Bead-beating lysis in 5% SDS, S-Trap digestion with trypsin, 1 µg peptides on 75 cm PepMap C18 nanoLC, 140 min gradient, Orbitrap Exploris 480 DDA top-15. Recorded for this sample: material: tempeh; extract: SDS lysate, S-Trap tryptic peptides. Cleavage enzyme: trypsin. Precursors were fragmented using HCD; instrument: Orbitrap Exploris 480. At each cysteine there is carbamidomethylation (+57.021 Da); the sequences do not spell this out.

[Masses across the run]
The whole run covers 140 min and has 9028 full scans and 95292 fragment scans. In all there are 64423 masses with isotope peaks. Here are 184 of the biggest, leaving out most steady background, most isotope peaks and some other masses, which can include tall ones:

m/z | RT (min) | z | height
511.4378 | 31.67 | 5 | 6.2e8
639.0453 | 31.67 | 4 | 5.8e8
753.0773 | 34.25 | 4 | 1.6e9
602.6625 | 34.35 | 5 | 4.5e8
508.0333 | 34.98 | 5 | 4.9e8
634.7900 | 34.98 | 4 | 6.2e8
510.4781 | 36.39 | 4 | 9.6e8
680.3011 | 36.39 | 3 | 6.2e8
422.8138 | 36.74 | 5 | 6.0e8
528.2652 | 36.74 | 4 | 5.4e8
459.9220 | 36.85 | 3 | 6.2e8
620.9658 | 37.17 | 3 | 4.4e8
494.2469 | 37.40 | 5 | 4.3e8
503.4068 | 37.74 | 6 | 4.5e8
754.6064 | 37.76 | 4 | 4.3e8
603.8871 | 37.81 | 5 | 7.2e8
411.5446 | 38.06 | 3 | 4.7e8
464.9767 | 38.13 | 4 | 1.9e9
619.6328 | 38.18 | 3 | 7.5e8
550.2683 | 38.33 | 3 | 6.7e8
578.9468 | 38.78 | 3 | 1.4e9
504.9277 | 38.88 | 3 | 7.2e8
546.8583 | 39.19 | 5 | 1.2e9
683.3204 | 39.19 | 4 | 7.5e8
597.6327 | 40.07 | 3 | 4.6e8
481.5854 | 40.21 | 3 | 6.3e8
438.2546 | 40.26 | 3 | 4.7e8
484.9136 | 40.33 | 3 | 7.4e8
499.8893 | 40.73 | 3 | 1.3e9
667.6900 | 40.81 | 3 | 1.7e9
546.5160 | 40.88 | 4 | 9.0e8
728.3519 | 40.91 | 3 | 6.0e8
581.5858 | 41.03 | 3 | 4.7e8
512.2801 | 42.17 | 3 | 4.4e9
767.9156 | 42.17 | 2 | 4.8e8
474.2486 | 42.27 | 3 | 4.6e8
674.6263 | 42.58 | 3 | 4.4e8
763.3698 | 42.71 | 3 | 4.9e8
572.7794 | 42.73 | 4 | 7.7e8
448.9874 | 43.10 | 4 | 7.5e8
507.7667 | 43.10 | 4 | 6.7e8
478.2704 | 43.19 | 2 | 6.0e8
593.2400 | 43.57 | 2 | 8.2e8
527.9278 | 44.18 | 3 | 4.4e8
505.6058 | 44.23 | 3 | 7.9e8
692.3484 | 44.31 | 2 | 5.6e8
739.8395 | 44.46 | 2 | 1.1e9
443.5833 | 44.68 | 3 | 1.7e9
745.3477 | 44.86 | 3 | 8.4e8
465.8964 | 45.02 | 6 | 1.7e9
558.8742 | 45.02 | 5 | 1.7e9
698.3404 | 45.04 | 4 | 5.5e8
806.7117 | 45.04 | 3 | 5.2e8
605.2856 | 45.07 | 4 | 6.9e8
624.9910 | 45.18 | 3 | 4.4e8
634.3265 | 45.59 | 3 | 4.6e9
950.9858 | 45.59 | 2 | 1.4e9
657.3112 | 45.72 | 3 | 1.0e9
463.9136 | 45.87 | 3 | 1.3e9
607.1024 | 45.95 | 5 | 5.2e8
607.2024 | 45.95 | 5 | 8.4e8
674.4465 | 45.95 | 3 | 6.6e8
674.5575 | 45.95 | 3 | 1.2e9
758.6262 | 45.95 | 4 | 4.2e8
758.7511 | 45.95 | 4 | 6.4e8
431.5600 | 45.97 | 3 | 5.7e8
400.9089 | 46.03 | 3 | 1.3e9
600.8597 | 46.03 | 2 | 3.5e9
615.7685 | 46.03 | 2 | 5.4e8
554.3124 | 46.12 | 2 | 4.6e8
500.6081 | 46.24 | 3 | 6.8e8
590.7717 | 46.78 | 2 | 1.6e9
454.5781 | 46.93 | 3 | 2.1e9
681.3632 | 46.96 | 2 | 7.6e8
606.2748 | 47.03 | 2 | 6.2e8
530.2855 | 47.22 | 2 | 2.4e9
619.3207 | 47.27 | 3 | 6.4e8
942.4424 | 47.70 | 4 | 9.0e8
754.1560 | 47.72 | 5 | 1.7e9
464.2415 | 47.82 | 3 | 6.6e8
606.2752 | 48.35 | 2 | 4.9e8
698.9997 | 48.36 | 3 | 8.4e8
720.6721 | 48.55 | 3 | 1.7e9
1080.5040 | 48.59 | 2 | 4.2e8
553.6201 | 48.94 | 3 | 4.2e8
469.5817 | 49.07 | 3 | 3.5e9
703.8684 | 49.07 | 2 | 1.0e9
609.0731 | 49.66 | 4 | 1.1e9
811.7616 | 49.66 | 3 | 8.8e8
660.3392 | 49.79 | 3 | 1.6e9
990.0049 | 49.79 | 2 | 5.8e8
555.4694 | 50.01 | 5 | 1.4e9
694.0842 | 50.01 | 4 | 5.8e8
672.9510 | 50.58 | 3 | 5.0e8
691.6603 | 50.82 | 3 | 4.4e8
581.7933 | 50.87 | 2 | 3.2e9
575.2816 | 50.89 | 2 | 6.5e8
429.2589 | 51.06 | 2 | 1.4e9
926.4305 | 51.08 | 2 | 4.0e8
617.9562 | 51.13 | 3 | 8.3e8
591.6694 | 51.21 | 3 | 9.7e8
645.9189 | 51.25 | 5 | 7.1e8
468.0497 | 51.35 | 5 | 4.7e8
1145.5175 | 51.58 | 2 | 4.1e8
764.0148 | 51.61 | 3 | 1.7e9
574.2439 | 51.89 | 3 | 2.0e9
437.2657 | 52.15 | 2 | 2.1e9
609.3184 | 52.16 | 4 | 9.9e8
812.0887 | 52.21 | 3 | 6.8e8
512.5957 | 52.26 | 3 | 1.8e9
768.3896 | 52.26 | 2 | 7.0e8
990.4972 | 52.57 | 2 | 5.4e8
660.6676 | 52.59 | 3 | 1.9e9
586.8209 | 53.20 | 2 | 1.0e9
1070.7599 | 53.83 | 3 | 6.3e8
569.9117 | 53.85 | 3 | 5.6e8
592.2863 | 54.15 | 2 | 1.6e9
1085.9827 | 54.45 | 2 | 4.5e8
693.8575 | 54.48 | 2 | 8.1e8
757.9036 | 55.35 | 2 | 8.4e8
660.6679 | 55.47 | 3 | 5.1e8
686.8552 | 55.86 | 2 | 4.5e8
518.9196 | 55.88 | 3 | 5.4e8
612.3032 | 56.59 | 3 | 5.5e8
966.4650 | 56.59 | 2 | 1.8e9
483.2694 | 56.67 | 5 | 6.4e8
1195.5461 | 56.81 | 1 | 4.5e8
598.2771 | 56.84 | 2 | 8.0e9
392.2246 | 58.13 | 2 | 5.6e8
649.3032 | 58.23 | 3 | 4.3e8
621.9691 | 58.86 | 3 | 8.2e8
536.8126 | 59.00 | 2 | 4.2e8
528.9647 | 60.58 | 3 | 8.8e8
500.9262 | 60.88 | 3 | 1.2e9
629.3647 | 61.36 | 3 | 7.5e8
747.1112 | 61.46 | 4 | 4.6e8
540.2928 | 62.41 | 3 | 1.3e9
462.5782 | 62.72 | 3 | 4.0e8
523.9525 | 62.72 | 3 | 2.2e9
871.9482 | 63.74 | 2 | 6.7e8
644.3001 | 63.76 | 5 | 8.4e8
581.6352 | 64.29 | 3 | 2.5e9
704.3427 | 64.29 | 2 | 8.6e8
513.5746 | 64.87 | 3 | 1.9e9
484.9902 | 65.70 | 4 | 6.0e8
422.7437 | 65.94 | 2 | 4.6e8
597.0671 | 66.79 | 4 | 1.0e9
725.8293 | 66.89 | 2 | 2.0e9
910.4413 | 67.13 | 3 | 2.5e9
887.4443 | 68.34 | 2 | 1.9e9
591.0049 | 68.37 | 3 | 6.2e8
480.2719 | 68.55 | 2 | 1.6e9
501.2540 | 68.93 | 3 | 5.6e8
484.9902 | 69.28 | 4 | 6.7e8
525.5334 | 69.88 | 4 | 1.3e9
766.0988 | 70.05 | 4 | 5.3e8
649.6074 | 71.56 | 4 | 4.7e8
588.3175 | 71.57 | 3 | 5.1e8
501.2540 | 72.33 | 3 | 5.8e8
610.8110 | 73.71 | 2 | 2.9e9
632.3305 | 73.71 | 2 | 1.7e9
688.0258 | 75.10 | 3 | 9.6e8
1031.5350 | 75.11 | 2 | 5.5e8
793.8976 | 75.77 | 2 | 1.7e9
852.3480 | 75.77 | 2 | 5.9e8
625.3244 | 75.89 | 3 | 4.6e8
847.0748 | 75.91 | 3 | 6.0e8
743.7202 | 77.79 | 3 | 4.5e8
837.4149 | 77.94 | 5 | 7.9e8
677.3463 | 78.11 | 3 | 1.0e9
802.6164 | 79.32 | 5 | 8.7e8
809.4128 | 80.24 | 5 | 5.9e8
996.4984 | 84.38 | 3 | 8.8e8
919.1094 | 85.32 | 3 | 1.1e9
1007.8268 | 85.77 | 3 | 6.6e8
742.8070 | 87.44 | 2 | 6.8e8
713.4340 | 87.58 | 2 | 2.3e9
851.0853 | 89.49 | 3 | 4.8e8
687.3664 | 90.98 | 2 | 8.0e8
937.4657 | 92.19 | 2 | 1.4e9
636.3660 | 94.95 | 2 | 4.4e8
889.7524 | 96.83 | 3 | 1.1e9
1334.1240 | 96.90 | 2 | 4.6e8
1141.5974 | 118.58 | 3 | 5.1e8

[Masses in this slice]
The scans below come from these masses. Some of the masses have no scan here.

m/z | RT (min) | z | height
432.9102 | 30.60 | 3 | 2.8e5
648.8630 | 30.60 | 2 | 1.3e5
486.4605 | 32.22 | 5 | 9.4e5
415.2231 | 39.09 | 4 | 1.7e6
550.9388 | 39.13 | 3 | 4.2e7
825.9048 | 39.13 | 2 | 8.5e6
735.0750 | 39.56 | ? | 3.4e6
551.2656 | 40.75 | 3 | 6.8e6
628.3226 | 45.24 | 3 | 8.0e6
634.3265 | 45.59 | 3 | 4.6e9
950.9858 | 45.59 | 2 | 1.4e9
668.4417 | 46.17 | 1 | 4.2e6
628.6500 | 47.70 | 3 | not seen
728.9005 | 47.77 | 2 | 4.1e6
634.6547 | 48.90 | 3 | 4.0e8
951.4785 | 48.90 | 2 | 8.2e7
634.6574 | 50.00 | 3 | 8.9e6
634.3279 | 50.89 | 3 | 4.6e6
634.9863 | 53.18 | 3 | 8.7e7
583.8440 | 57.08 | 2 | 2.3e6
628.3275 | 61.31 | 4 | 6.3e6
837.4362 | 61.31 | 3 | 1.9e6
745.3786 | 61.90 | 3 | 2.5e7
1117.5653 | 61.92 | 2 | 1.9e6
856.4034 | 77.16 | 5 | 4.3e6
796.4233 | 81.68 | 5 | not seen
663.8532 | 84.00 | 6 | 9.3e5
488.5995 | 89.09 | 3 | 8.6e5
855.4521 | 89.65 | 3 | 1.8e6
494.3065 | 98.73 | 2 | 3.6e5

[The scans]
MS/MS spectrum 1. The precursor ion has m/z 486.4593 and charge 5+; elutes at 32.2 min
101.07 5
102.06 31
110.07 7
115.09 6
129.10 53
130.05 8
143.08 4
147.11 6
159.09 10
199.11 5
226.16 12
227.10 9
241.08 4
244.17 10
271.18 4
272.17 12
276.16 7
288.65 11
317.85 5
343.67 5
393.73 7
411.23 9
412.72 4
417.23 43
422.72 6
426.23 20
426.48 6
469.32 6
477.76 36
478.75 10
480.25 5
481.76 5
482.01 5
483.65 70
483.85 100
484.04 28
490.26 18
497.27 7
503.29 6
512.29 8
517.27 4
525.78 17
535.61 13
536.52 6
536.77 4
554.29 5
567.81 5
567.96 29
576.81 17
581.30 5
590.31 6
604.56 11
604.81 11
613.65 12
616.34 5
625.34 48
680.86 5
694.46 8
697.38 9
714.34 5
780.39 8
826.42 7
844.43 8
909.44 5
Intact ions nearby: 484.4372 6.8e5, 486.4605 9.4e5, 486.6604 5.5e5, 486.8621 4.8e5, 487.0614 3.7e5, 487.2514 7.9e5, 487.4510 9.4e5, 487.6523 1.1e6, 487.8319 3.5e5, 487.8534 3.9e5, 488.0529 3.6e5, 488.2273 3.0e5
Fragment matches: y1 = 147.11, y2 = 244.17, y6 = 694.46, y9^2 = 512.29, y11^2 = 625.34, y11^3 = 417.23, b2 = 143.08, b3 = 271.18, b5 = 497.27, b9^2 = 490.26, b10^2 = 525.78, b11^2 = 590.31, b12^3 = 426.23, y1-H2O = 129.10, y2-H2O = 226.16, y9-H2O^2 = 503.29, y10-H2O^2 = 567.81, y11-H2O^2 = 616.34, y12-H2O^2 = 680.86, b5-NH3 = 480.25, b10-NH3^2 = 517.27, b11-H2O^2 = 581.30, a2 = 115.09, internal-PKQEA = 554.29, Q immonium = 101.07, E immonium = 102.06
Top hit: AAKPEPKQEAEPEEEAPKPKPK (confidence 99%)

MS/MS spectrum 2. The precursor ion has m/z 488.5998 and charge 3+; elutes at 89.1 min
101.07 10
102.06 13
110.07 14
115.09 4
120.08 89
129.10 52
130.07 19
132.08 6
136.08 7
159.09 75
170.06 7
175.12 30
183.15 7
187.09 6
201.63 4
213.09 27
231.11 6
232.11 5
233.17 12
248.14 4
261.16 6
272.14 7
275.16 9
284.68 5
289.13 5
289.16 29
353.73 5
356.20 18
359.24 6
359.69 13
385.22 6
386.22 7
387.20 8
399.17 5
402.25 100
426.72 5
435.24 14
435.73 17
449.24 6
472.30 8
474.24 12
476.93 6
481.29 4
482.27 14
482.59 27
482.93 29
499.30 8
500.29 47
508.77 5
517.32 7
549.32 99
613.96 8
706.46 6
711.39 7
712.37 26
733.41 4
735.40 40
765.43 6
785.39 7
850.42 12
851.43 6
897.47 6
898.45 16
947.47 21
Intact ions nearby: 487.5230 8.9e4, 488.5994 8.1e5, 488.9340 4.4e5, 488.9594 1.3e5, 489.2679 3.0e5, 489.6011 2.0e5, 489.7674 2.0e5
Fragment matches: y1 = 175.12, y2 = 289.16, y3 = 402.25, y3^2 = 201.63, y4 = 549.32, y4^2 = 275.16, y5 = 735.40, y6 = 850.42, y7 = 947.47, y7^2 = 474.24, b4 = 517.32, y2-NH3 = 272.14, y3-NH3 = 385.22, y5-NH3^2 = 359.69, b3-H2O = 386.22, b3-NH3 = 387.20, b4-H2O = 499.30, b4-NH3 = 500.29, b6-H2O = 711.39, b6-NH3 = 712.37, b6-H2O^2 = 356.20, b7-NH3 = 898.45, b7-H2O^2 = 449.24, a1 = 101.07, a2 = 248.14, parent-H2O^3 = 482.59, internal-PD = 213.09, internal-FL-CO = 233.17, internal-FL = 261.16, internal-PDW = 399.17, F immonium = 120.08, W immonium = 159.09, parent-H2O^3 isotope = 482.93
Top hit: QFKIPDWFLNR (confidence 99%)

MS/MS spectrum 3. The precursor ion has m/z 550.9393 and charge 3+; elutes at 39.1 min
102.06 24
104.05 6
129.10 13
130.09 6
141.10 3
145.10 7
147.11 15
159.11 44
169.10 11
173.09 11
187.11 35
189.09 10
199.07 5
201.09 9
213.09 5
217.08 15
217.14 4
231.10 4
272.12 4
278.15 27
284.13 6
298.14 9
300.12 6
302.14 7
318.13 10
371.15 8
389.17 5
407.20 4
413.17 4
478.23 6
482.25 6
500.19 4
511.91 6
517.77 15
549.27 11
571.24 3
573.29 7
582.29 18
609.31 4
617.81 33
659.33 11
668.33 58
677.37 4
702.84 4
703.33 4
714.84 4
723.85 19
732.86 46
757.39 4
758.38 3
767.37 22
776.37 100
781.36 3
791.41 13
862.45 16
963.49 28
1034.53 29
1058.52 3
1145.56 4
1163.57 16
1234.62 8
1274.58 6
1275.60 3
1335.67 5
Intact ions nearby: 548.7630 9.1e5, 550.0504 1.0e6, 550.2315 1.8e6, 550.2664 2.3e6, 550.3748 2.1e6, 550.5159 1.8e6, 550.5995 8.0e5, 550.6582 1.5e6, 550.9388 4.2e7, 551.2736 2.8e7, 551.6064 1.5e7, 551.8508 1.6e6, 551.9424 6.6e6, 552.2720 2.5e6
Fragment matches: y1 = 147.11, y2 = 278.15, y3 = 407.20, y4 = 478.23, y5 = 549.27, y6 = 677.37, y7 = 791.41, y8 = 862.45, y9 = 963.49, y9^2 = 482.25, y10 = 1034.53, y10^2 = 517.77, y11 = 1163.57, y11^2 = 582.29, y12 = 1234.62, y12^2 = 617.81, y13 = 1335.67, y13^2 = 668.33, y14^2 = 732.86, y15^2 = 776.37, b2 = 187.11, y1-H2O = 129.10, y1-NH3 = 130.09, y11-H2O = 1145.56, y11-H2O^2 = 573.29, y13-H2O^2 = 659.33, y14-H2O^2 = 723.85, y15-H2O^2 = 767.37, b2-H2O = 169.10, b3-H2O = 298.14, a2 = 159.11, internal-TA-CO = 145.10, internal-TA = 173.09, internal-SE-CO = 189.09, internal-SE-H2O = 199.07, internal-AE = 201.09, internal-ET-H2O = 213.09, internal-SE = 217.08, internal-ET = 231.10, internal-AEA = 272.12, internal-ETA-H2O = 284.13, internal-SET-H2O = 300.12, internal-ETA = 302.14, internal-SET = 318.13, E immonium = 102.06, M immonium = 104.05
Top hit: VSETAEATANKAAEMK (confidence 99%)

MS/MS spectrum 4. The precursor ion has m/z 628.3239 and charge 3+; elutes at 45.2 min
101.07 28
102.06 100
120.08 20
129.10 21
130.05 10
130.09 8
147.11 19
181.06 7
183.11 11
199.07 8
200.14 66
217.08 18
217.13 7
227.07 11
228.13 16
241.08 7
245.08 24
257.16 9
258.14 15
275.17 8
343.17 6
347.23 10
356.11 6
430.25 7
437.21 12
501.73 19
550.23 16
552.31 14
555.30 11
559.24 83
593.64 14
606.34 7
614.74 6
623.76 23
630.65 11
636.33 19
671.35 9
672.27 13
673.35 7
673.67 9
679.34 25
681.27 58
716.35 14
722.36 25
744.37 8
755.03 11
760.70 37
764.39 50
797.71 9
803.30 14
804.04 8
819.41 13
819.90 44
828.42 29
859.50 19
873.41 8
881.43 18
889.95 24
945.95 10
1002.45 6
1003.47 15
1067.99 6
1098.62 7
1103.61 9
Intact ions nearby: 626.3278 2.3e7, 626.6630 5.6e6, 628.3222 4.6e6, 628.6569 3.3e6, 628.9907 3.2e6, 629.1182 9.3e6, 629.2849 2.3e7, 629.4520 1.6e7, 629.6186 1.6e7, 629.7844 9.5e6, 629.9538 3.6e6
Fragment matches: y1 = 147.11, y3 = 347.23, y11 = 1098.62, y13^2 = 671.35, y15^2 = 764.39, y16^2 = 828.42, b2 = 228.13, y1-H2O = 129.10, y1-NH3 = 130.09, y16-H2O^2 = 819.41, y16-NH3^2 = 819.90, a2 = 200.14, internal-KGA = 257.16, Q immonium = 101.07, E immonium = 102.06
Top hit: NLQGENEGED[Dehydrated]KGAIVTVK (confidence 15%); alternatively NLQGENEGE[Dehydrated]DKGAIVTVK (confidence 15%)
The site of the modification is ambiguous.

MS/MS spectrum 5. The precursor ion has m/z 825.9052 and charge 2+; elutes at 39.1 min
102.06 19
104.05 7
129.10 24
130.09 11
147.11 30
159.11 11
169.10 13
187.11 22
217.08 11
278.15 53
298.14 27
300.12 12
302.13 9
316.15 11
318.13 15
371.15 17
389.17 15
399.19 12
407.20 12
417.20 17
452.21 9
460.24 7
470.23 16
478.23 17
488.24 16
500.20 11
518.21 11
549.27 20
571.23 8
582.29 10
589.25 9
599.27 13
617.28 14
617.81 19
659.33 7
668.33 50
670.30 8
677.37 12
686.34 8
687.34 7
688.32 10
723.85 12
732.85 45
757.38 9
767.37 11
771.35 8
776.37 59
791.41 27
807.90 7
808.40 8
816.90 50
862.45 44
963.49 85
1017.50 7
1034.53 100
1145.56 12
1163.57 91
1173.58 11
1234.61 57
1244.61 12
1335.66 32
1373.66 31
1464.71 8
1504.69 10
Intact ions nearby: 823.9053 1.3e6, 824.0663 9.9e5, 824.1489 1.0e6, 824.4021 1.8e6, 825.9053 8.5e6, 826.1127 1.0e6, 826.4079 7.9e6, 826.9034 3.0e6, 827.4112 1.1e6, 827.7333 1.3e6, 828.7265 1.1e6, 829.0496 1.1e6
The same neutral mass as scan 3, at another charge and at about the same time. Shared peaks include scan 3's y11, y11^2, y12, y12^2, y13, y13^2, y14^2 and y15^2.
Fragment matches: y1 = 147.11, y2 = 278.15, y3 = 407.20, y4 = 478.23, y5 = 549.27, y6 = 677.37, y7 = 791.41, y8 = 862.45, y9 = 963.49, y10 = 1034.53, y11 = 1163.57, y11^2 = 582.29, y12 = 1234.61, y12^2 = 617.81, y13 = 1335.66, y13^2 = 668.33, y14 = 1464.71, y14^2 = 732.85, y15^2 = 776.37, b2 = 187.11, b3 = 316.15, b4 = 417.20, b5 = 488.24, b6 = 617.28, b7 = 688.32, b12 = 1173.58, b13 = 1244.61, b14 = 1373.66, b14^2 = 687.34, b15 = 1504.69, y1-H2O = 129.10, y1-NH3 = 130.09, y10-NH3 = 1017.50, y11-H2O = 1145.56, y13-H2O^2 = 659.33, y14-H2O^2 = 723.85, y15-H2O^2 = 767.37, b2-H2O = 169.10, b3-H2O = 298.14, b4-H2O = 399.19, b5-H2O = 470.23, b6-H2O = 599.27, b7-H2O = 670.30, b8-H2O = 771.35, a2 = 159.11, a5 = 460.24, parent-H2O^2 = 816.90, internal-SE = 217.08, internal-SET-H2O = 300.12, internal-ETA = 302.13, internal-SET = 318.13, internal-SETA = 389.17, E immonium = 102.06, M immonium = 104.05
Top hit: VSETAEATANKAAEMK (confidence 99%)

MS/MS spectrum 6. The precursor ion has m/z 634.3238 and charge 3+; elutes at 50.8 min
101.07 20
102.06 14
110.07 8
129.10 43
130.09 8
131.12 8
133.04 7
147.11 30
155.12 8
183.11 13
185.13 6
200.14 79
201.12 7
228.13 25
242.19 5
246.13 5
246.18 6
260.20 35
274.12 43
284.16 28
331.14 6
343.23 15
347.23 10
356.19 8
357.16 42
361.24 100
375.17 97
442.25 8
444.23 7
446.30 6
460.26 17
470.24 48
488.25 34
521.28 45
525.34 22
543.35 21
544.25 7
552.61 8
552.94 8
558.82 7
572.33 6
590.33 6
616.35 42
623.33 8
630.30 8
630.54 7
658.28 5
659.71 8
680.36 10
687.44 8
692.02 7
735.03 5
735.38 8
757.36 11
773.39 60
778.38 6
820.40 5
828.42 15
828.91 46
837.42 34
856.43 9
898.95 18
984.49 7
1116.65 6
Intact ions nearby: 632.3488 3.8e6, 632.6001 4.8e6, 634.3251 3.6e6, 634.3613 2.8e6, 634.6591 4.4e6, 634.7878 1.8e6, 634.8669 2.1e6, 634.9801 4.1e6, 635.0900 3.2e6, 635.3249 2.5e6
Fragment matches: y1 = 147.11, y2 = 246.18, y3 = 347.23, y4 = 446.30, y7 = 687.44, y11^2 = 558.82, y12^2 = 623.33, y13^2 = 680.36, y15^2 = 773.39, y16^2 = 837.42, b2 = 228.13, b3 = 356.19, y1-H2O = 129.10, y1-NH3 = 130.09, y16-H2O^2 = 828.42, y16-NH3^2 = 828.91, a2 = 200.14, Q immonium = 101.07, E immonium = 102.06
Top hit: NLQGENEGEDKGAIVTVK (confidence 99%)

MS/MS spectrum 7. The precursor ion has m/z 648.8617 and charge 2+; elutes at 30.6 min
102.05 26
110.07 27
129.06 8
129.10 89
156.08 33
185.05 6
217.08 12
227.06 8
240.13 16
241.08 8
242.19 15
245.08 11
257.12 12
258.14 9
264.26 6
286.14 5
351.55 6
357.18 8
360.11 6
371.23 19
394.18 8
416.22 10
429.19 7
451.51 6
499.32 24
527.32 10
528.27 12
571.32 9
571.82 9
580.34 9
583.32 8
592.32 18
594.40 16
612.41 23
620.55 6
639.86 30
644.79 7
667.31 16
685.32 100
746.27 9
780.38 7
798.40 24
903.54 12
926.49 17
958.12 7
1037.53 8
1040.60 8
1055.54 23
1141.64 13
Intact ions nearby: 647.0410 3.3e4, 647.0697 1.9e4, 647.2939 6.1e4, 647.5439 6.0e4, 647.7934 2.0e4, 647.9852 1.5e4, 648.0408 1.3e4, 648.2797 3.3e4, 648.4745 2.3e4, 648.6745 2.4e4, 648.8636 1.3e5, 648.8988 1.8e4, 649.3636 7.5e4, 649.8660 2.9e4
Fragment matches: y1 = 156.08, y2 = 257.12, y3 = 394.18, y6 = 685.32, y7 = 798.40, y8 = 926.49, y9 = 1055.54, y9^2 = 528.27, y10^2 = 592.32, b2 = 242.19, b3 = 371.23, b4 = 499.32, b5 = 612.41, b8 = 903.54, b9 = 1040.60, b10 = 1141.64, b10^2 = 571.32, y6-H2O = 667.31, y7-H2O = 780.38, y9-H2O = 1037.53, b5-H2O = 594.40, parent-H2O^2 = 639.86, internal-KE-H2O = 240.13, internal-KE = 258.14, E immonium = 102.05, H immonium = 110.07, b10^2 isotope = 571.82
Top hit: IKEKLPGHHTH (confidence 99%)

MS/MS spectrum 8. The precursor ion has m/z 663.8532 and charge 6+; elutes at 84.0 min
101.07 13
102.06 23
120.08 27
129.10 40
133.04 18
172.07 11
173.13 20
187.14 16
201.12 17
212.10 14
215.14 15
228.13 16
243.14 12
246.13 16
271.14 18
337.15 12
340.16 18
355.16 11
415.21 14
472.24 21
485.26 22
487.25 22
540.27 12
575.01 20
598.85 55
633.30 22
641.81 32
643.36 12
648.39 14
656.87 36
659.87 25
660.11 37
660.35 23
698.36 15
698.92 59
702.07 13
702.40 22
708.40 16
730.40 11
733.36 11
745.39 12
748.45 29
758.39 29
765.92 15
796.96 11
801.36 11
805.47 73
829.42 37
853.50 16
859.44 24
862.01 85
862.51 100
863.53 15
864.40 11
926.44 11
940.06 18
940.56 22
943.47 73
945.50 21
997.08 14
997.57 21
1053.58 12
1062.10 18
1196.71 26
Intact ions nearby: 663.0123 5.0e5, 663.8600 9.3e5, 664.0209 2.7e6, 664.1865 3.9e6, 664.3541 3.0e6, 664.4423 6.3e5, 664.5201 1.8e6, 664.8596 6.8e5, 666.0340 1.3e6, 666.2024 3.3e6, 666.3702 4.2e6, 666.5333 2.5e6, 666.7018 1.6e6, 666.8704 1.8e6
Fragment matches: y4 = 487.25, y10 = 1196.71, y10^2 = 598.85, y11^2 = 648.39, y12^2 = 698.92, y13^2 = 748.45, y14^2 = 805.47, y15^2 = 862.01, y15^3 = 575.01, y17^2 = 940.06, y18^2 = 997.08, b5 = 643.36, b6 = 758.39, b7 = 829.42, b7^2 = 415.21, b8 = 943.47, b8^2 = 472.24, b11^2 = 641.81, b12^2 = 698.36, y1-H2O = 129.10, y14-NH3^2 = 796.96, y15-NH3^2 = 853.50, b8-NH3 = 926.44, b11-NH3^2 = 633.30, b13-NH3^2 = 733.36, internal-NG = 172.07, internal-IS-CO = 173.13, internal-TL-CO = 187.14, internal-IS = 201.12, internal-NP = 212.10, internal-TL = 215.14, internal-LN = 228.13, internal-LE = 243.14, internal-NGV = 271.14, internal-PNQ = 340.16, Q immonium = 101.07, E immonium = 102.06, F immonium = 120.08, C(cam) immonium = 133.04, y15^2 isotope = 862.51, y17^2 isotope = 940.56, y18^2 isotope = 997.57
Top hit: FRLPEDANPNQISCTLENGVLNVTVPKVEKKPENK (confidence 90%)

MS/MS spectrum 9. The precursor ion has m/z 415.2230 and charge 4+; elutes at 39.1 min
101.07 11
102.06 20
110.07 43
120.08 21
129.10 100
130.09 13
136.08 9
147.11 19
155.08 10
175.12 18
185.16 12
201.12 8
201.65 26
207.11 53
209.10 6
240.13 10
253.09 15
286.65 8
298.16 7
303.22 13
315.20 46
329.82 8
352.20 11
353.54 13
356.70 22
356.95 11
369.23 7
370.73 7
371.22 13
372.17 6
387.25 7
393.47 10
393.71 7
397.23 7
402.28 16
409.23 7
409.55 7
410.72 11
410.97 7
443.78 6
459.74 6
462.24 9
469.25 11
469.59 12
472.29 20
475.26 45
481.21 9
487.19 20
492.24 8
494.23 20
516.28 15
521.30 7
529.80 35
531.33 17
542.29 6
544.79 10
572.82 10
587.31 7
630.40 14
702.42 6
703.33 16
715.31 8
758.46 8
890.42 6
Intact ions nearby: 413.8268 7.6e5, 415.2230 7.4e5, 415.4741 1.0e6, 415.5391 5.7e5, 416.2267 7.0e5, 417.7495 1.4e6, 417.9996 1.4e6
Fragment matches: y1 = 175.12, y2 = 303.22, y3 = 402.28, y3^2 = 201.65, y4 = 531.33, y5 = 630.40, y6 = 758.46, y7^2 = 443.78, y8^2 = 472.29, y8^3 = 315.20, y9^2 = 529.80, y9^3 = 353.54, y12^3 = 475.26, y12^4 = 356.70, y13^4 = 393.47, b3 = 372.17, b4 = 487.19, y6-H2O^2 = 370.73, y6-NH3^2 = 371.22, a2 = 207.11, parent-H2O^4 = 410.72, internal-HD = 253.09, internal-HDLN[Deamidated] = 481.21, Q immonium = 101.07, E immonium = 102.06, H immonium = 110.07, F immonium = 120.08, y12^4 isotope = 356.95, y13^4 isotope = 393.71, parent-H2O^4 isotope = 410.97
Top hit: SFHDLN[Deamidated]GKQVEVKR (confidence 99%)

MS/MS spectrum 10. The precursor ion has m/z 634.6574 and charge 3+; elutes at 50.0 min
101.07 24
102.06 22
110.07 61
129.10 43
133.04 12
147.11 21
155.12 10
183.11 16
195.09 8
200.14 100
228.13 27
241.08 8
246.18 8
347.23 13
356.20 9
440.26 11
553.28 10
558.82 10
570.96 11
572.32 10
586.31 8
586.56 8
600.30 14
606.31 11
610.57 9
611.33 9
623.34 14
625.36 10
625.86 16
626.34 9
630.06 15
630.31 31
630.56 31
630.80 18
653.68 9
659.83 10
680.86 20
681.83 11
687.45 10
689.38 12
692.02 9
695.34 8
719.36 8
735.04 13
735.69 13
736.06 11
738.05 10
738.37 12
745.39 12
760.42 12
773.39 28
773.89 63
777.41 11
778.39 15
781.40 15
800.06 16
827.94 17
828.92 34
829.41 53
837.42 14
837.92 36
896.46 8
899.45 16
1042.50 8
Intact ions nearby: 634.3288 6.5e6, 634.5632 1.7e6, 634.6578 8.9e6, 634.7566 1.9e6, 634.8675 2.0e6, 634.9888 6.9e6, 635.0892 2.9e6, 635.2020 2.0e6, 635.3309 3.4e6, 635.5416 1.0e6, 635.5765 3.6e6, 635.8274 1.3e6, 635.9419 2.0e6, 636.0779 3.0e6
Relative to scan 6, the neutral mass is about 1.00 Da heavier. Shared peaks include that scan's b2, b3, y1, y2, y3, y7, y11^2 and y12^2. Shifted by that mass, divided by the ion's charge: that scan's y13^2 to 680.86, y15^2 to 773.89, y16^2 to 837.92.
Fragment matches: y1 = 147.11, y2 = 246.18, y3 = 347.23, y7 = 687.45, y11^2 = 558.82, y12^2 = 623.34, y13^2 = 680.86, y15^2 = 773.89, y16^2 = 837.92, b2 = 228.13, b3 = 356.20, y1-H2O = 129.10, y16-H2O^2 = 828.92, y16-NH3^2 = 829.41, a2 = 200.14, Q immonium = 101.07, E immonium = 102.06
Top hit: NLQGEN[Deamidated]EGEDKGAIVTVK (confidence 95%)

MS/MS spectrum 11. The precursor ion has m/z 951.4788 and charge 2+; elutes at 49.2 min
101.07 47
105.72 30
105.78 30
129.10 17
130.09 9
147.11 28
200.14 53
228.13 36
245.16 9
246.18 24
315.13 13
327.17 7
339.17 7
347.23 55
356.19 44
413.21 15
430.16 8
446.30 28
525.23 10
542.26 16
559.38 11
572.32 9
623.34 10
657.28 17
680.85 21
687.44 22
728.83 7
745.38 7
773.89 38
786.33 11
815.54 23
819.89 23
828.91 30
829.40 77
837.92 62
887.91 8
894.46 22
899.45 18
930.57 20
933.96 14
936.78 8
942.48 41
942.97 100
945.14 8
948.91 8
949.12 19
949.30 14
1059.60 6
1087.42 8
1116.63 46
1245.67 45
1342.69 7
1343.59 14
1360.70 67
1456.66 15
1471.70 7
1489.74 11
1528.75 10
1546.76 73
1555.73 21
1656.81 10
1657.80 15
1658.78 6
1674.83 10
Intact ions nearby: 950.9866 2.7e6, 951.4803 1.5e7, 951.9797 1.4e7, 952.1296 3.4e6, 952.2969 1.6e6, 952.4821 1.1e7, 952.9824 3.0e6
The same neutral mass as scan 10, in a different charge state. Shared peaks include that scan's y1, y2, y3, y7, y12^2, y13^2, y15^2 and y16^2.
Fragment matches: y1 = 147.11, y2 = 246.18, y3 = 347.23, y4 = 446.30, y5 = 559.38, y7 = 687.44, y8 = 815.54, y9 = 930.57, y10 = 1059.60, y11 = 1116.63, y12 = 1245.67, y12^2 = 623.34, y13 = 1360.70, y13^2 = 680.85, y14 = 1489.74, y14^2 = 745.38, y15 = 1546.76, y15^2 = 773.89, y16 = 1674.83, y16^2 = 837.92, y17^2 = 894.46, b2 = 228.13, b3 = 356.19, b4 = 413.21, b5 = 542.26, b6 = 657.28, b7 = 786.33, b10 = 1087.42, b14 = 1456.66, b14^2 = 728.83, b15 = 1555.73, y1-H2O = 129.10, y1-NH3 = 130.09, y13-H2O = 1342.69, y15-H2O = 1528.75, y16-H2O = 1656.81, y16-NH3 = 1657.80, y16-H2O^2 = 828.91, y16-NH3^2 = 829.40, b3-NH3 = 339.17, b5-NH3 = 525.23, b16-H2O^2 = 819.89, a2 = 200.14, parent-H2O^2 = 942.48, parent-NH3^2 = 942.97, internal-QGE = 315.13, internal-QGEN[Deamidated] = 430.16, Q immonium = 101.07
Top hit: NLQGEN[Deamidated]EGEDKGAIVTVK (confidence 99%)

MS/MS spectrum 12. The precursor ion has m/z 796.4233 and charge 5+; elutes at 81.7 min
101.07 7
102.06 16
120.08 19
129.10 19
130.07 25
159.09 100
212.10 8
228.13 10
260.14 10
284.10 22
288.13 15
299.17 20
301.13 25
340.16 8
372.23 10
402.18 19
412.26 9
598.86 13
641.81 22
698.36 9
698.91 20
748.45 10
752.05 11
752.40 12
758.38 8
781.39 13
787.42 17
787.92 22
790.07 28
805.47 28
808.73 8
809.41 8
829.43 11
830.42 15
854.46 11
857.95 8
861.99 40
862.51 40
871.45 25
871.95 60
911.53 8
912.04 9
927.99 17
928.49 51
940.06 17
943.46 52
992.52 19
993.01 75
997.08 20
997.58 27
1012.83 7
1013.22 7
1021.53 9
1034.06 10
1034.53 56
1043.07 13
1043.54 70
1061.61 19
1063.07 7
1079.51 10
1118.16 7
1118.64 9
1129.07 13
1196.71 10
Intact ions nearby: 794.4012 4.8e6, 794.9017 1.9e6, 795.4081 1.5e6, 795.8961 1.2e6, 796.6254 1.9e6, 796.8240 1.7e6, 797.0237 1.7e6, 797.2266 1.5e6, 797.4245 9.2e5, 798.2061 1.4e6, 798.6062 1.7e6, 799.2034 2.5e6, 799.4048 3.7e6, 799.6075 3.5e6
Same neutral mass as scan 8, at another charge, but 2 min earlier. Recurring here: scan 8's b12^2, y10, y10^2, y12^2, y13^2, y14^2, y17^2 and y18^2.
Fragment matches: y6^2 = 372.23, y10 = 1196.71, y10^2 = 598.86, y12^2 = 698.91, y13^2 = 748.45, y14^2 = 805.47, y17^2 = 940.06, y18^2 = 997.08, y19^2 = 1061.61, b6 = 758.38, b7 = 829.43, b8 = 943.46, b11^2 = 641.81, b12^2 = 698.36, y1-H2O = 129.10, y5-H2O^2 = 299.17, internal-PNQ = 340.16, Q immonium = 101.07, E immonium = 102.06, F immonium = 120.08, y18^2 isotope = 997.58
Top hit: FRLPEDANPNQISCTLENGVLNVTVPKVEKKPENK (confidence 90%)

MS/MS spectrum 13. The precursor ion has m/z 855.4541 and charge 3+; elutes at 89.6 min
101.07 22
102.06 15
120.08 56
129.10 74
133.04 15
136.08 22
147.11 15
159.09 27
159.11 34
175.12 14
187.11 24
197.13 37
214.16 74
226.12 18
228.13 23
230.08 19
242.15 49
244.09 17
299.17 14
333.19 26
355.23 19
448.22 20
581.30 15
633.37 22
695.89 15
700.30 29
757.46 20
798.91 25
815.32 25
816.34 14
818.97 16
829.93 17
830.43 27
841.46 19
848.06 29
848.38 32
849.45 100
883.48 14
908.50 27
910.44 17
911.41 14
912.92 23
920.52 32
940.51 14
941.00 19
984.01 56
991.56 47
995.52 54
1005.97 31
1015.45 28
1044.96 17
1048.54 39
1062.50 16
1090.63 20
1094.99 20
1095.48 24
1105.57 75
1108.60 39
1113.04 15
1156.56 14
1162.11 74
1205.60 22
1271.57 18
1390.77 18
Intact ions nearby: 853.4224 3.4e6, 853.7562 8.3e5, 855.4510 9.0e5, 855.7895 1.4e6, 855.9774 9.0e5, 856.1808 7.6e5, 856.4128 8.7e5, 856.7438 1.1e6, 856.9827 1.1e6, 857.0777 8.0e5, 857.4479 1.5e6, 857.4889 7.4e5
Fragment matches: y1 = 147.11, y3^2 = 159.11, y7 = 757.46, y8 = 920.52, y9 = 991.56, y10 = 1090.63, y13 = 1390.77, y13^2 = 695.89, y15^2 = 818.97, y16^2 = 883.48, y17^2 = 940.51, y18^2 = 984.01, y19^2 = 1048.54, y20^2 = 1105.57, y21^2 = 1162.11, b2 = 242.15, b3 = 355.23, y1-H2O = 129.10, b5-NH3 = 581.30, b8-H2O = 910.44, b8-NH3 = 911.41, b10-H2O = 1156.56, a1 = 101.07, a2 = 214.16, parent-H2O^3 = 849.45, internal-LN = 228.13, internal-NE = 244.09, internal-QGL = 299.17, E immonium = 102.06, F immonium = 120.08, Y immonium = 136.08
Top hit: QLLNESNEFVGDKVAYALQQGLK (confidence 99%)

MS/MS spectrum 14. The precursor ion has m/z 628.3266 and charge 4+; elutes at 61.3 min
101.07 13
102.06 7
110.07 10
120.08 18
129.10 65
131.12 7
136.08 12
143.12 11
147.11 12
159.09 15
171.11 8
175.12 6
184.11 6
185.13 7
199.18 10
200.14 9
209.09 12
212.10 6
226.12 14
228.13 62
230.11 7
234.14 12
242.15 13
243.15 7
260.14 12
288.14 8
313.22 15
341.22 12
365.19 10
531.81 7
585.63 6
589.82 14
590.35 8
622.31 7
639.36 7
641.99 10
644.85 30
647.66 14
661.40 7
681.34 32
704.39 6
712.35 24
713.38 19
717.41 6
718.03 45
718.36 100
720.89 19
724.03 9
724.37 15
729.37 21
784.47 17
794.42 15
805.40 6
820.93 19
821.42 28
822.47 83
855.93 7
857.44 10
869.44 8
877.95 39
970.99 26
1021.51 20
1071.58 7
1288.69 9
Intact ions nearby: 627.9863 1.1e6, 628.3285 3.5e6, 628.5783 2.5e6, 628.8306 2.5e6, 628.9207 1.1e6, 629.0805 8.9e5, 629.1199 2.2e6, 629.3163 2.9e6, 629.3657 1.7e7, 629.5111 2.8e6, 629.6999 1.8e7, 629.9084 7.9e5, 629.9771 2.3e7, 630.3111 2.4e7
Fragment matches: y1 = 147.11, y2 = 234.14, y6 = 590.35, y8 = 821.42, y12 = 1288.69, y12^2 = 644.85, y13^2 = 713.38, y15^2 = 820.93, y16^2 = 877.95, y16^3 = 585.63, y17^2 = 970.99, y17^3 = 647.66, y18^2 = 1021.51, y18^3 = 681.34, y19^3 = 724.03, b3 = 228.13, b4 = 341.22, y1-H2O = 129.10, y16-NH3^2 = 869.44, a3 = 200.14, a4 = 313.22, Q immonium = 101.07, E immonium = 102.06, H immonium = 110.07, W immonium = 159.09, y19^3 isotope = 724.37
Top hit: GGLIQTWNSQHPELKCAGVTVSK (confidence 99%)

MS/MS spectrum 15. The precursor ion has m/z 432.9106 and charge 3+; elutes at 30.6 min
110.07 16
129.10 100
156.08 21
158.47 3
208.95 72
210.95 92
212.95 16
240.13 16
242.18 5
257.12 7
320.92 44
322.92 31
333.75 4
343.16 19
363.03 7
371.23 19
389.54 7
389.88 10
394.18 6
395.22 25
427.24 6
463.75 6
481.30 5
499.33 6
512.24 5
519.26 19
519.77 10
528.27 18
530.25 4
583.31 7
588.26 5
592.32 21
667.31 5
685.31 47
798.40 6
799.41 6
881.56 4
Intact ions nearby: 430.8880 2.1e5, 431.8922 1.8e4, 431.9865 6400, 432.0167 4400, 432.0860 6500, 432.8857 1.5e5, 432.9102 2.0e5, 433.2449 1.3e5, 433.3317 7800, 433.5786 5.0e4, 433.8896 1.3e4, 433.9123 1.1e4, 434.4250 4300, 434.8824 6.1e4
Same neutral mass as scan 7, at another charge and at about the same time. Recurring here: scan 7's b4, y1, y2, y3, y6, y7, y9^2 and y10^2.
Fragment matches: y1 = 156.08, y2 = 257.12, y3 = 394.18, y5 = 588.26, y6 = 685.31, y6^2 = 343.16, y7 = 798.40, y8^2 = 463.75, y9^2 = 528.27, y10^2 = 592.32, y10^3 = 395.22, b2 = 242.18, b3 = 371.23, b4 = 499.33, y6-H2O = 667.31, y9-H2O^2 = 519.26, y10-H2O^2 = 583.31, b4-H2O = 481.30, parent-NH3^3 = 427.24, internal-PGHHT = 530.25, H immonium = 110.07, y7 isotope = 799.41
Top hit: IKEKLPGHHTH (confidence 99%)

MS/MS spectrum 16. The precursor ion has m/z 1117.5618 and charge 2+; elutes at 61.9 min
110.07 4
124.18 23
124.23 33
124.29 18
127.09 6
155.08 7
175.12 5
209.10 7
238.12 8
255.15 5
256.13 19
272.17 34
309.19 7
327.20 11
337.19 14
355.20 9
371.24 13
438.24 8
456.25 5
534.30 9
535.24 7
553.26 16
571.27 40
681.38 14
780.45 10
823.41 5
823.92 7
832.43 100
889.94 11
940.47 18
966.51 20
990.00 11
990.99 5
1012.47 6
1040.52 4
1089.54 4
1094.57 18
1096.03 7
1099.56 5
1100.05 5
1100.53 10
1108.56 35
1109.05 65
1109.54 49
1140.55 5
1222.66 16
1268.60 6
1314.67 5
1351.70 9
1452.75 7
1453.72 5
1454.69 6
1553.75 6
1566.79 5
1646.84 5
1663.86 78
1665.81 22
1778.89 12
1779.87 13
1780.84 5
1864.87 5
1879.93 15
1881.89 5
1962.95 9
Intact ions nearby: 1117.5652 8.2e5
Fragment matches: y1 = 175.12, y2 = 272.17, y3 = 371.24, y4 = 534.30, y5 = 681.38, y6 = 780.45, y8 = 966.51, y9 = 1094.57, y10 = 1222.66, y11 = 1351.70, y12 = 1452.75, y13 = 1566.79, y14 = 1663.86, y14^2 = 832.43, y15 = 1778.89, y15^2 = 889.94, y16 = 1879.93, y16^2 = 940.47, y17^2 = 990.00, y18^2 = 1040.52, b2 = 155.08, b3 = 256.13, b4 = 355.20, b5 = 456.25, b6 = 571.27, b10 = 1012.47, b11 = 1140.55, b12 = 1268.60, b14 = 1454.69, b15 = 1553.75, b18 = 1962.95, y2-NH3 = 255.15, y14-NH3 = 1646.84, y14-H2O^2 = 823.41, y14-NH3^2 = 823.92, b3-H2O = 238.12, b4-H2O = 337.19, b5-H2O = 438.24, b6-H2O = 553.26, a2 = 127.09, a4 = 327.20, parent-H2O^2 = 1108.56, parent-NH3^2 = 1109.05
Top hit: GPTVTDPNTEKQGEVFYVPR (confidence 99%)

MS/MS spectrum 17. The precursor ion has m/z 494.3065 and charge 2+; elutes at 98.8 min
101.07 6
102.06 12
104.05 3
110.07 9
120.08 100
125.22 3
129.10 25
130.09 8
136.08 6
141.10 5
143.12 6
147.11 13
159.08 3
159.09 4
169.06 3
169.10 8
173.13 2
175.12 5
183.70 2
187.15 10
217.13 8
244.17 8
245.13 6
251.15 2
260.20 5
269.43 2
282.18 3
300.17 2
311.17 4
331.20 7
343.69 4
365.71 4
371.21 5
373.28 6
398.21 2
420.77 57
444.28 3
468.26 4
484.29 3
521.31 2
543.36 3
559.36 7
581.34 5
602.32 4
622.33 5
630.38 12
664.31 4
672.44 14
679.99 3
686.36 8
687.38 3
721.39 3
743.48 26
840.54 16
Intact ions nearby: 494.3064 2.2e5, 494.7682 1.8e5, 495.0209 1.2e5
Fragment matches: y1 = 147.11, y2 = 260.20, y3 = 373.28, y4 = 559.36, y5 = 672.44, y6 = 743.48, y7 = 840.54, y7^2 = 420.77, b2 = 245.13, y1-H2O = 129.10, y1-NH3 = 130.09, a2 = 217.13, internal-PA-CO = 141.10, internal-PA = 169.10, internal-PAL = 282.18, internal-LW = 300.17, internal-PALW = 468.26, internal-ALWL = 484.29, internal-PALWL = 581.34, F immonium = 120.08, W immonium = 159.09
Top hit: FPALWLLK (confidence 99%)

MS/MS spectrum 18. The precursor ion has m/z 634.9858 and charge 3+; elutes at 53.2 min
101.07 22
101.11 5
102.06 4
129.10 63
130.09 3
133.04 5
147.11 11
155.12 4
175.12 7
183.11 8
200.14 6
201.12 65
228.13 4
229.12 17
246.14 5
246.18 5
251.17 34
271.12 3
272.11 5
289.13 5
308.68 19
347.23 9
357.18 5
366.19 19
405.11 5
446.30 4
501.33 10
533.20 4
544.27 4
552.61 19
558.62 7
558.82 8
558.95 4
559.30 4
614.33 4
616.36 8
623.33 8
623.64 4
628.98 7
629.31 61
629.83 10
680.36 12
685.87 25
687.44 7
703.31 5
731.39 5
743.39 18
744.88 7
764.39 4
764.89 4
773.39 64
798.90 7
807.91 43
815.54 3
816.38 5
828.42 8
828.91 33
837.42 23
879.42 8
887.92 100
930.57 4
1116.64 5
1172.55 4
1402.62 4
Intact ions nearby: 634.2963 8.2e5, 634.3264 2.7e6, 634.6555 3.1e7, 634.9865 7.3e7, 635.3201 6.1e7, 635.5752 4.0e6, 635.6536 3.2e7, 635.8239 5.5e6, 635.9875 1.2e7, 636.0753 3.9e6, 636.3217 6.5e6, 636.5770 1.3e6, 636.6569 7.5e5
Fragment matches: y1 = 147.11, y3 = 347.23, y4 = 446.30, y7 = 687.44, y8 = 815.54, y11^2 = 558.82, y12^2 = 623.33, y13^2 = 680.36, y14^2 = 744.88, y15^2 = 773.39, y16^2 = 837.42, b2 = 229.12, b3 = 357.18, y1-H2O = 129.10, y1-NH3 = 130.09, y12-H2O^2 = 614.33, y15-H2O^2 = 764.39, y15-NH3^2 = 764.89, y16-H2O^2 = 828.42, y16-NH3^2 = 828.91, a2 = 201.12, parent-NH3^3 = 628.98, Q immonium = 101.07, K immonium = 101.11, E immonium = 102.06, parent-NH3^3 isotope = 629.31
Top hit: N[Deamidated]LQGENEGEDKGAIVTVK selected as M+1 (confidence 90%)

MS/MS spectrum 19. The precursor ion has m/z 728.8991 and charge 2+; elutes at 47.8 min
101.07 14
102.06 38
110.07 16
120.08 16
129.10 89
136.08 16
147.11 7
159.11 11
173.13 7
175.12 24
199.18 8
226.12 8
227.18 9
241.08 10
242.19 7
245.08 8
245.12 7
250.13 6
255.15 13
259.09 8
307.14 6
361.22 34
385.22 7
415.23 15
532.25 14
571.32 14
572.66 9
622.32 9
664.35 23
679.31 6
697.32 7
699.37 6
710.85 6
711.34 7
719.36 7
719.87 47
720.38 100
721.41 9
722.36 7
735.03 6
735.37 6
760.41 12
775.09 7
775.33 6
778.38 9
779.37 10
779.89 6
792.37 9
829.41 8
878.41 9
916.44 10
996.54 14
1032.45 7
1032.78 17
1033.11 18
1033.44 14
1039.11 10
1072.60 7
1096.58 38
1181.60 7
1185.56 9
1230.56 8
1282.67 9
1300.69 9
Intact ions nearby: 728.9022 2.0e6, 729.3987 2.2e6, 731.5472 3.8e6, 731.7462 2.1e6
Fragment matches: y1 = 175.12, y3 = 361.22, y11 = 1300.69, b3 = 385.22, b9 = 1096.58, b11 = 1282.67, y2-NH3 = 245.12, parent-NH3^2 = 720.38, Q immonium = 101.07, E immonium = 102.06
Top hit: RVEQQLINDVSR (confidence 90%)

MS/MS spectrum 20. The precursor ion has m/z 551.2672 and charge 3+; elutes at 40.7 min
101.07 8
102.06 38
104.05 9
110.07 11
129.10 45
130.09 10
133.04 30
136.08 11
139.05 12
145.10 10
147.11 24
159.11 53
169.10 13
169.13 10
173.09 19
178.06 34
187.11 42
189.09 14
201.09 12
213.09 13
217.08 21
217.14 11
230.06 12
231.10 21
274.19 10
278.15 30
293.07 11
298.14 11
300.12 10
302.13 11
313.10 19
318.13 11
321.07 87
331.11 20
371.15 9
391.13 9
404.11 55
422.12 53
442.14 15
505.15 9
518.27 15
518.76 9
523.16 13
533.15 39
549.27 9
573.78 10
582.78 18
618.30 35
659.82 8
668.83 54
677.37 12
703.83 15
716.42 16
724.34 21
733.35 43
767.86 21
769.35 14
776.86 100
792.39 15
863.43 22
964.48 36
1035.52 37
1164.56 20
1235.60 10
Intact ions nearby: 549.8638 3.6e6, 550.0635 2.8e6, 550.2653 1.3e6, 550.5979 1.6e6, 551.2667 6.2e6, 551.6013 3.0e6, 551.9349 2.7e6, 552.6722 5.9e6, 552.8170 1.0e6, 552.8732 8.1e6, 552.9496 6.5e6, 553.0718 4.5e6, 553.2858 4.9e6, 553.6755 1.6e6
Against scan 3, the neutral mass is about 0.98 Da heavier. Shared peaks include scan 3's b2, y1, y2, y5 and y6. Shifted by that mass: that scan's y7 to 792.39, y8 to 863.43, y9 to 964.48, y10 to 1035.52, y11 to 1164.56.
Fragment matches: y1 = 147.11, y2 = 278.15, y5 = 549.27, y6 = 677.37, y7 = 792.39, y8 = 863.43, y9 = 964.48, y10 = 1035.52, y11 = 1164.56, y11^2 = 582.78, y12 = 1235.60, y12^2 = 618.30, y13^2 = 668.83, y14^2 = 733.35, y15^2 = 776.86, b2 = 187.11, y1-H2O = 129.10, y1-NH3 = 130.09, y11-H2O^2 = 573.78, y13-H2O^2 = 659.82, y14-H2O^2 = 724.34, y15-H2O^2 = 767.86, b2-H2O = 169.10, b3-H2O = 298.14, a2 = 159.11, internal-TA-CO = 145.10, internal-TA = 173.09, internal-SE-CO = 189.09, internal-AE = 201.09, internal-ET-H2O = 213.09, internal-SE = 217.08, internal-ET = 231.10, internal-SET-H2O = 300.12, internal-ETA = 302.13, internal-SET = 318.13, E immonium = 102.06, M immonium = 104.05
Top hit: VSETAEATAN[Deamidated]KAAEMK (confidence 99%)

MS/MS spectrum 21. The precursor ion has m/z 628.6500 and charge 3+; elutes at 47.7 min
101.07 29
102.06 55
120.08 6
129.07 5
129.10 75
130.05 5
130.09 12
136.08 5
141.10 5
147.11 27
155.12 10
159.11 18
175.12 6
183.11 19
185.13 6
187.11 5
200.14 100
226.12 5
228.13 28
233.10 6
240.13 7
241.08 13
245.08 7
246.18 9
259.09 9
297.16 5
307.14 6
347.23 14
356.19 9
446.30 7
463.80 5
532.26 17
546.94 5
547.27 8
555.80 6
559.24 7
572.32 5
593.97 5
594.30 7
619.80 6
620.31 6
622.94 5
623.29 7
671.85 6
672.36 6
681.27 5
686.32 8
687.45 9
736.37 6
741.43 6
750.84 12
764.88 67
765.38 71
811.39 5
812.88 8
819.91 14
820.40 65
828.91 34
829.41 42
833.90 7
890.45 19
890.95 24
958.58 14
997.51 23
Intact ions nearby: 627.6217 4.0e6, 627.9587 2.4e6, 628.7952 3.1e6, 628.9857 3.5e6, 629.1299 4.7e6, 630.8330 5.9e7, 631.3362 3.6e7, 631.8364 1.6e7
Relative to scan 6, this peptide measures about 17.02 Da lighter. The peaks in common include that scan's b2, b3, y1, y2, y3 and y4. Moved by the same mass, divided by the ion's charge: that scan's y13^2 to 671.85, y15^2 to 764.88, y16^2 to 828.91.
Fragment matches: y1 = 147.11, y2 = 246.18, y3 = 347.23, y4 = 446.30, y13^2 = 671.85, y14^2 = 736.37, y15^2 = 764.88, y16^2 = 828.91, b2 = 228.13, b3 = 356.19, y1-H2O = 129.10, y1-NH3 = 130.09, y16-H2O^2 = 819.91, y16-NH3^2 = 820.40, a2 = 200.14, Q immonium = 101.07, E immonium = 102.06, y13^2 isotope = 672.36, y15^2 isotope = 765.38, y16^2 isotope = 829.41
Top hit: NLQGEN[Ammonia-loss]EGEDKGAIVTVK (confidence 70%)

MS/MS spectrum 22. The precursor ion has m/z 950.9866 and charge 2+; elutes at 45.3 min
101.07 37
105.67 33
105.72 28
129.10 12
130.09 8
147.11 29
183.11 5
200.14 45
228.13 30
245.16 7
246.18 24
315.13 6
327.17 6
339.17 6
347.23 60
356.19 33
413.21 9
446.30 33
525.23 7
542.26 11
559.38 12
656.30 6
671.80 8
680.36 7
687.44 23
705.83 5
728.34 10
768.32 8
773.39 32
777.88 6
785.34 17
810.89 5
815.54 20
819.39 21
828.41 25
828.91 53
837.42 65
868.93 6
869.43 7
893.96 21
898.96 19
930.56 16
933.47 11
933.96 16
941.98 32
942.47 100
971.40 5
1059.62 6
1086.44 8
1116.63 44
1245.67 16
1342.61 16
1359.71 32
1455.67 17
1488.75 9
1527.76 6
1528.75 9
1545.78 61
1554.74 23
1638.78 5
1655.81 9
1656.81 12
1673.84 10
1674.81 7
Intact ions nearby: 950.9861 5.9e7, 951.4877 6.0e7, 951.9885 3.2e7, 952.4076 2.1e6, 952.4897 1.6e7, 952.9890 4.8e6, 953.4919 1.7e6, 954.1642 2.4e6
The same neutral mass as scan 6, at another charge, but 6 min earlier. Shared peaks include that scan's y1, y2, y3, y4, y7, y13^2, y15^2 and y16^2.
Fragment matches: y1 = 147.11, y2 = 246.18, y3 = 347.23, y4 = 446.30, y5 = 559.38, y7 = 687.44, y8 = 815.54, y9 = 930.56, y10 = 1059.62, y11 = 1116.63, y12 = 1245.67, y13 = 1359.71, y13^2 = 680.36, y14 = 1488.75, y15 = 1545.78, y15^2 = 773.39, y16 = 1673.84, y16^2 = 837.42, y17^2 = 893.96, b2 = 228.13, b3 = 356.19, b4 = 413.21, b5 = 542.26, b6 = 656.30, b7 = 785.34, b10 = 1086.44, b13^2 = 671.80, b14 = 1455.67, b14^2 = 728.34, b15 = 1554.74, b15^2 = 777.88, y1-H2O = 129.10, y1-NH3 = 130.09, y15-H2O = 1527.76, y15-NH3 = 1528.75, y16-NH3 = 1656.81, y16-NH3^2 = 828.91, b3-NH3 = 339.17, b5-NH3 = 525.23, b7-NH3 = 768.32, b16-NH3 = 1638.78, b16-H2O^2 = 819.39, b17-H2O^2 = 868.93, a2 = 200.14, parent-H2O^2 = 941.98, parent-NH3^2 = 942.47, internal-QGE = 315.13, Q immonium = 101.07, b17-H2O^2 isotope = 869.43
Top hit: NLQGENEGEDKGAIVTVK (confidence 99%)

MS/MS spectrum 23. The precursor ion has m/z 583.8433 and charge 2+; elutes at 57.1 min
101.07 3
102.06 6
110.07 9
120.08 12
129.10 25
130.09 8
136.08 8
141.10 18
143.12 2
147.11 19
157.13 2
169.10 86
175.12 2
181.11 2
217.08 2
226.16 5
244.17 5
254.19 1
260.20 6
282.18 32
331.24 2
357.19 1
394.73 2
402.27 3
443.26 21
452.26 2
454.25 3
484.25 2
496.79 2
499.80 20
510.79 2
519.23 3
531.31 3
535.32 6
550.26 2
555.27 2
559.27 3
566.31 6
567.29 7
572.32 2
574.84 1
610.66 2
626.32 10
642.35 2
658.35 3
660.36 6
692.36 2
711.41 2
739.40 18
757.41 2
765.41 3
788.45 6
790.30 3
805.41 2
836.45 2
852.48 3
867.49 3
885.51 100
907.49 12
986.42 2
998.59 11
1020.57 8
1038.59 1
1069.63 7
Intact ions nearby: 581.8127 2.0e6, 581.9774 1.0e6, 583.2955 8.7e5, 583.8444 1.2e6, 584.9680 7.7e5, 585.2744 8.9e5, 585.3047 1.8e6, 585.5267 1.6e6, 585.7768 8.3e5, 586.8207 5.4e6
Fragment matches: y1 = 147.11, y2 = 260.20, y3 = 331.24, y4 = 402.27, y5 = 531.31, y6 = 660.36, y7 = 788.45, y7^2 = 394.73, y8 = 885.51, y8^2 = 443.26, y9 = 998.59, y9^2 = 499.80, y10 = 1069.63, y10^2 = 535.32, b2 = 169.10, b3 = 282.18, b7 = 765.41, b8 = 836.45, b9 = 907.49, b9^2 = 454.25, b10 = 1020.57, b10^2 = 510.79, y1-H2O = 129.10, y1-NH3 = 130.09, y6-H2O = 642.35, y8-H2O = 867.49, a2 = 141.10, a3 = 254.19, parent-H2O^2 = 574.84, internal-PK = 226.16, internal-PKEEAA = 626.32, E immonium = 102.06
Top hit: PALPKEEAALK (confidence 99%)

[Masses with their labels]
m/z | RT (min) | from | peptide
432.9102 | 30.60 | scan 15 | IKEKLPGHHTH
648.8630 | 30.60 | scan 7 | IKEKLPGHHTH
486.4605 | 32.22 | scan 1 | AAKPEPKQEAEPEEEAPKPKPK
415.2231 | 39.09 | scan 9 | SFHDLN[Deamidated]GKQVEVKR
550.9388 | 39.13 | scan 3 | VSETAEATANKAAEMK
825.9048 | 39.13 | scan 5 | VSETAEATANKAAEMK
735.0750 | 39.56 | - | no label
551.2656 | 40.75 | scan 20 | VSETAEATAN[Deamidated]KAAEMK
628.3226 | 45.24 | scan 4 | NLQGENEGED[Dehydrated]KGAIVTVK (only a guess)
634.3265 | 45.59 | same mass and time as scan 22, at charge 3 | NLQGENEGEDKGAIVTVK
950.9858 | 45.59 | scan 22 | NLQGENEGEDKGAIVTVK
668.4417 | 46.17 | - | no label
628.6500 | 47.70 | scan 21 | NLQGEN[Ammonia-loss]EGEDKGAIVTVK (uncertain)
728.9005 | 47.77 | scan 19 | RVEQQLINDVSR
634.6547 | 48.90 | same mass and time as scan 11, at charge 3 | NLQGEN[Deamidated]EGEDKGAIVTVK
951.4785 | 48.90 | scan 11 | NLQGEN[Deamidated]EGEDKGAIVTVK
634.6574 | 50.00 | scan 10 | NLQGEN[Deamidated]EGEDKGAIVTVK
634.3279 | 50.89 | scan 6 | NLQGENEGEDKGAIVTVK
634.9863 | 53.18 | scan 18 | N[Deamidated]LQGENEGEDKGAIVTVK selected as M+1
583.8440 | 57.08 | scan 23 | PALPKEEAALK
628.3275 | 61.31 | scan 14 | GGLIQTWNSQHPELKCAGVTVSK
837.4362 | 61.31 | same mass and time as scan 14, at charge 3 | GGLIQTWNSQHPELKCAGVTVSK
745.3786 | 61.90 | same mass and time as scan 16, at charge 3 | GPTVTDPNTEKQGEVFYVPR
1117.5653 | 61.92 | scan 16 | GPTVTDPNTEKQGEVFYVPR
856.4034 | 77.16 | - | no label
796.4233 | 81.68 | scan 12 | FRLPEDANPNQISCTLENGVLNVTVPKVEKKPENK
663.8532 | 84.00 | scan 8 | FRLPEDANPNQISCTLENGVLNVTVPKVEKKPENK
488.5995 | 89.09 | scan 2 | QFKIPDWFLNR
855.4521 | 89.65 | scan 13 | QLLNESNEFVGDKVAYALQQGLK
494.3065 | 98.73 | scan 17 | FPALWLLK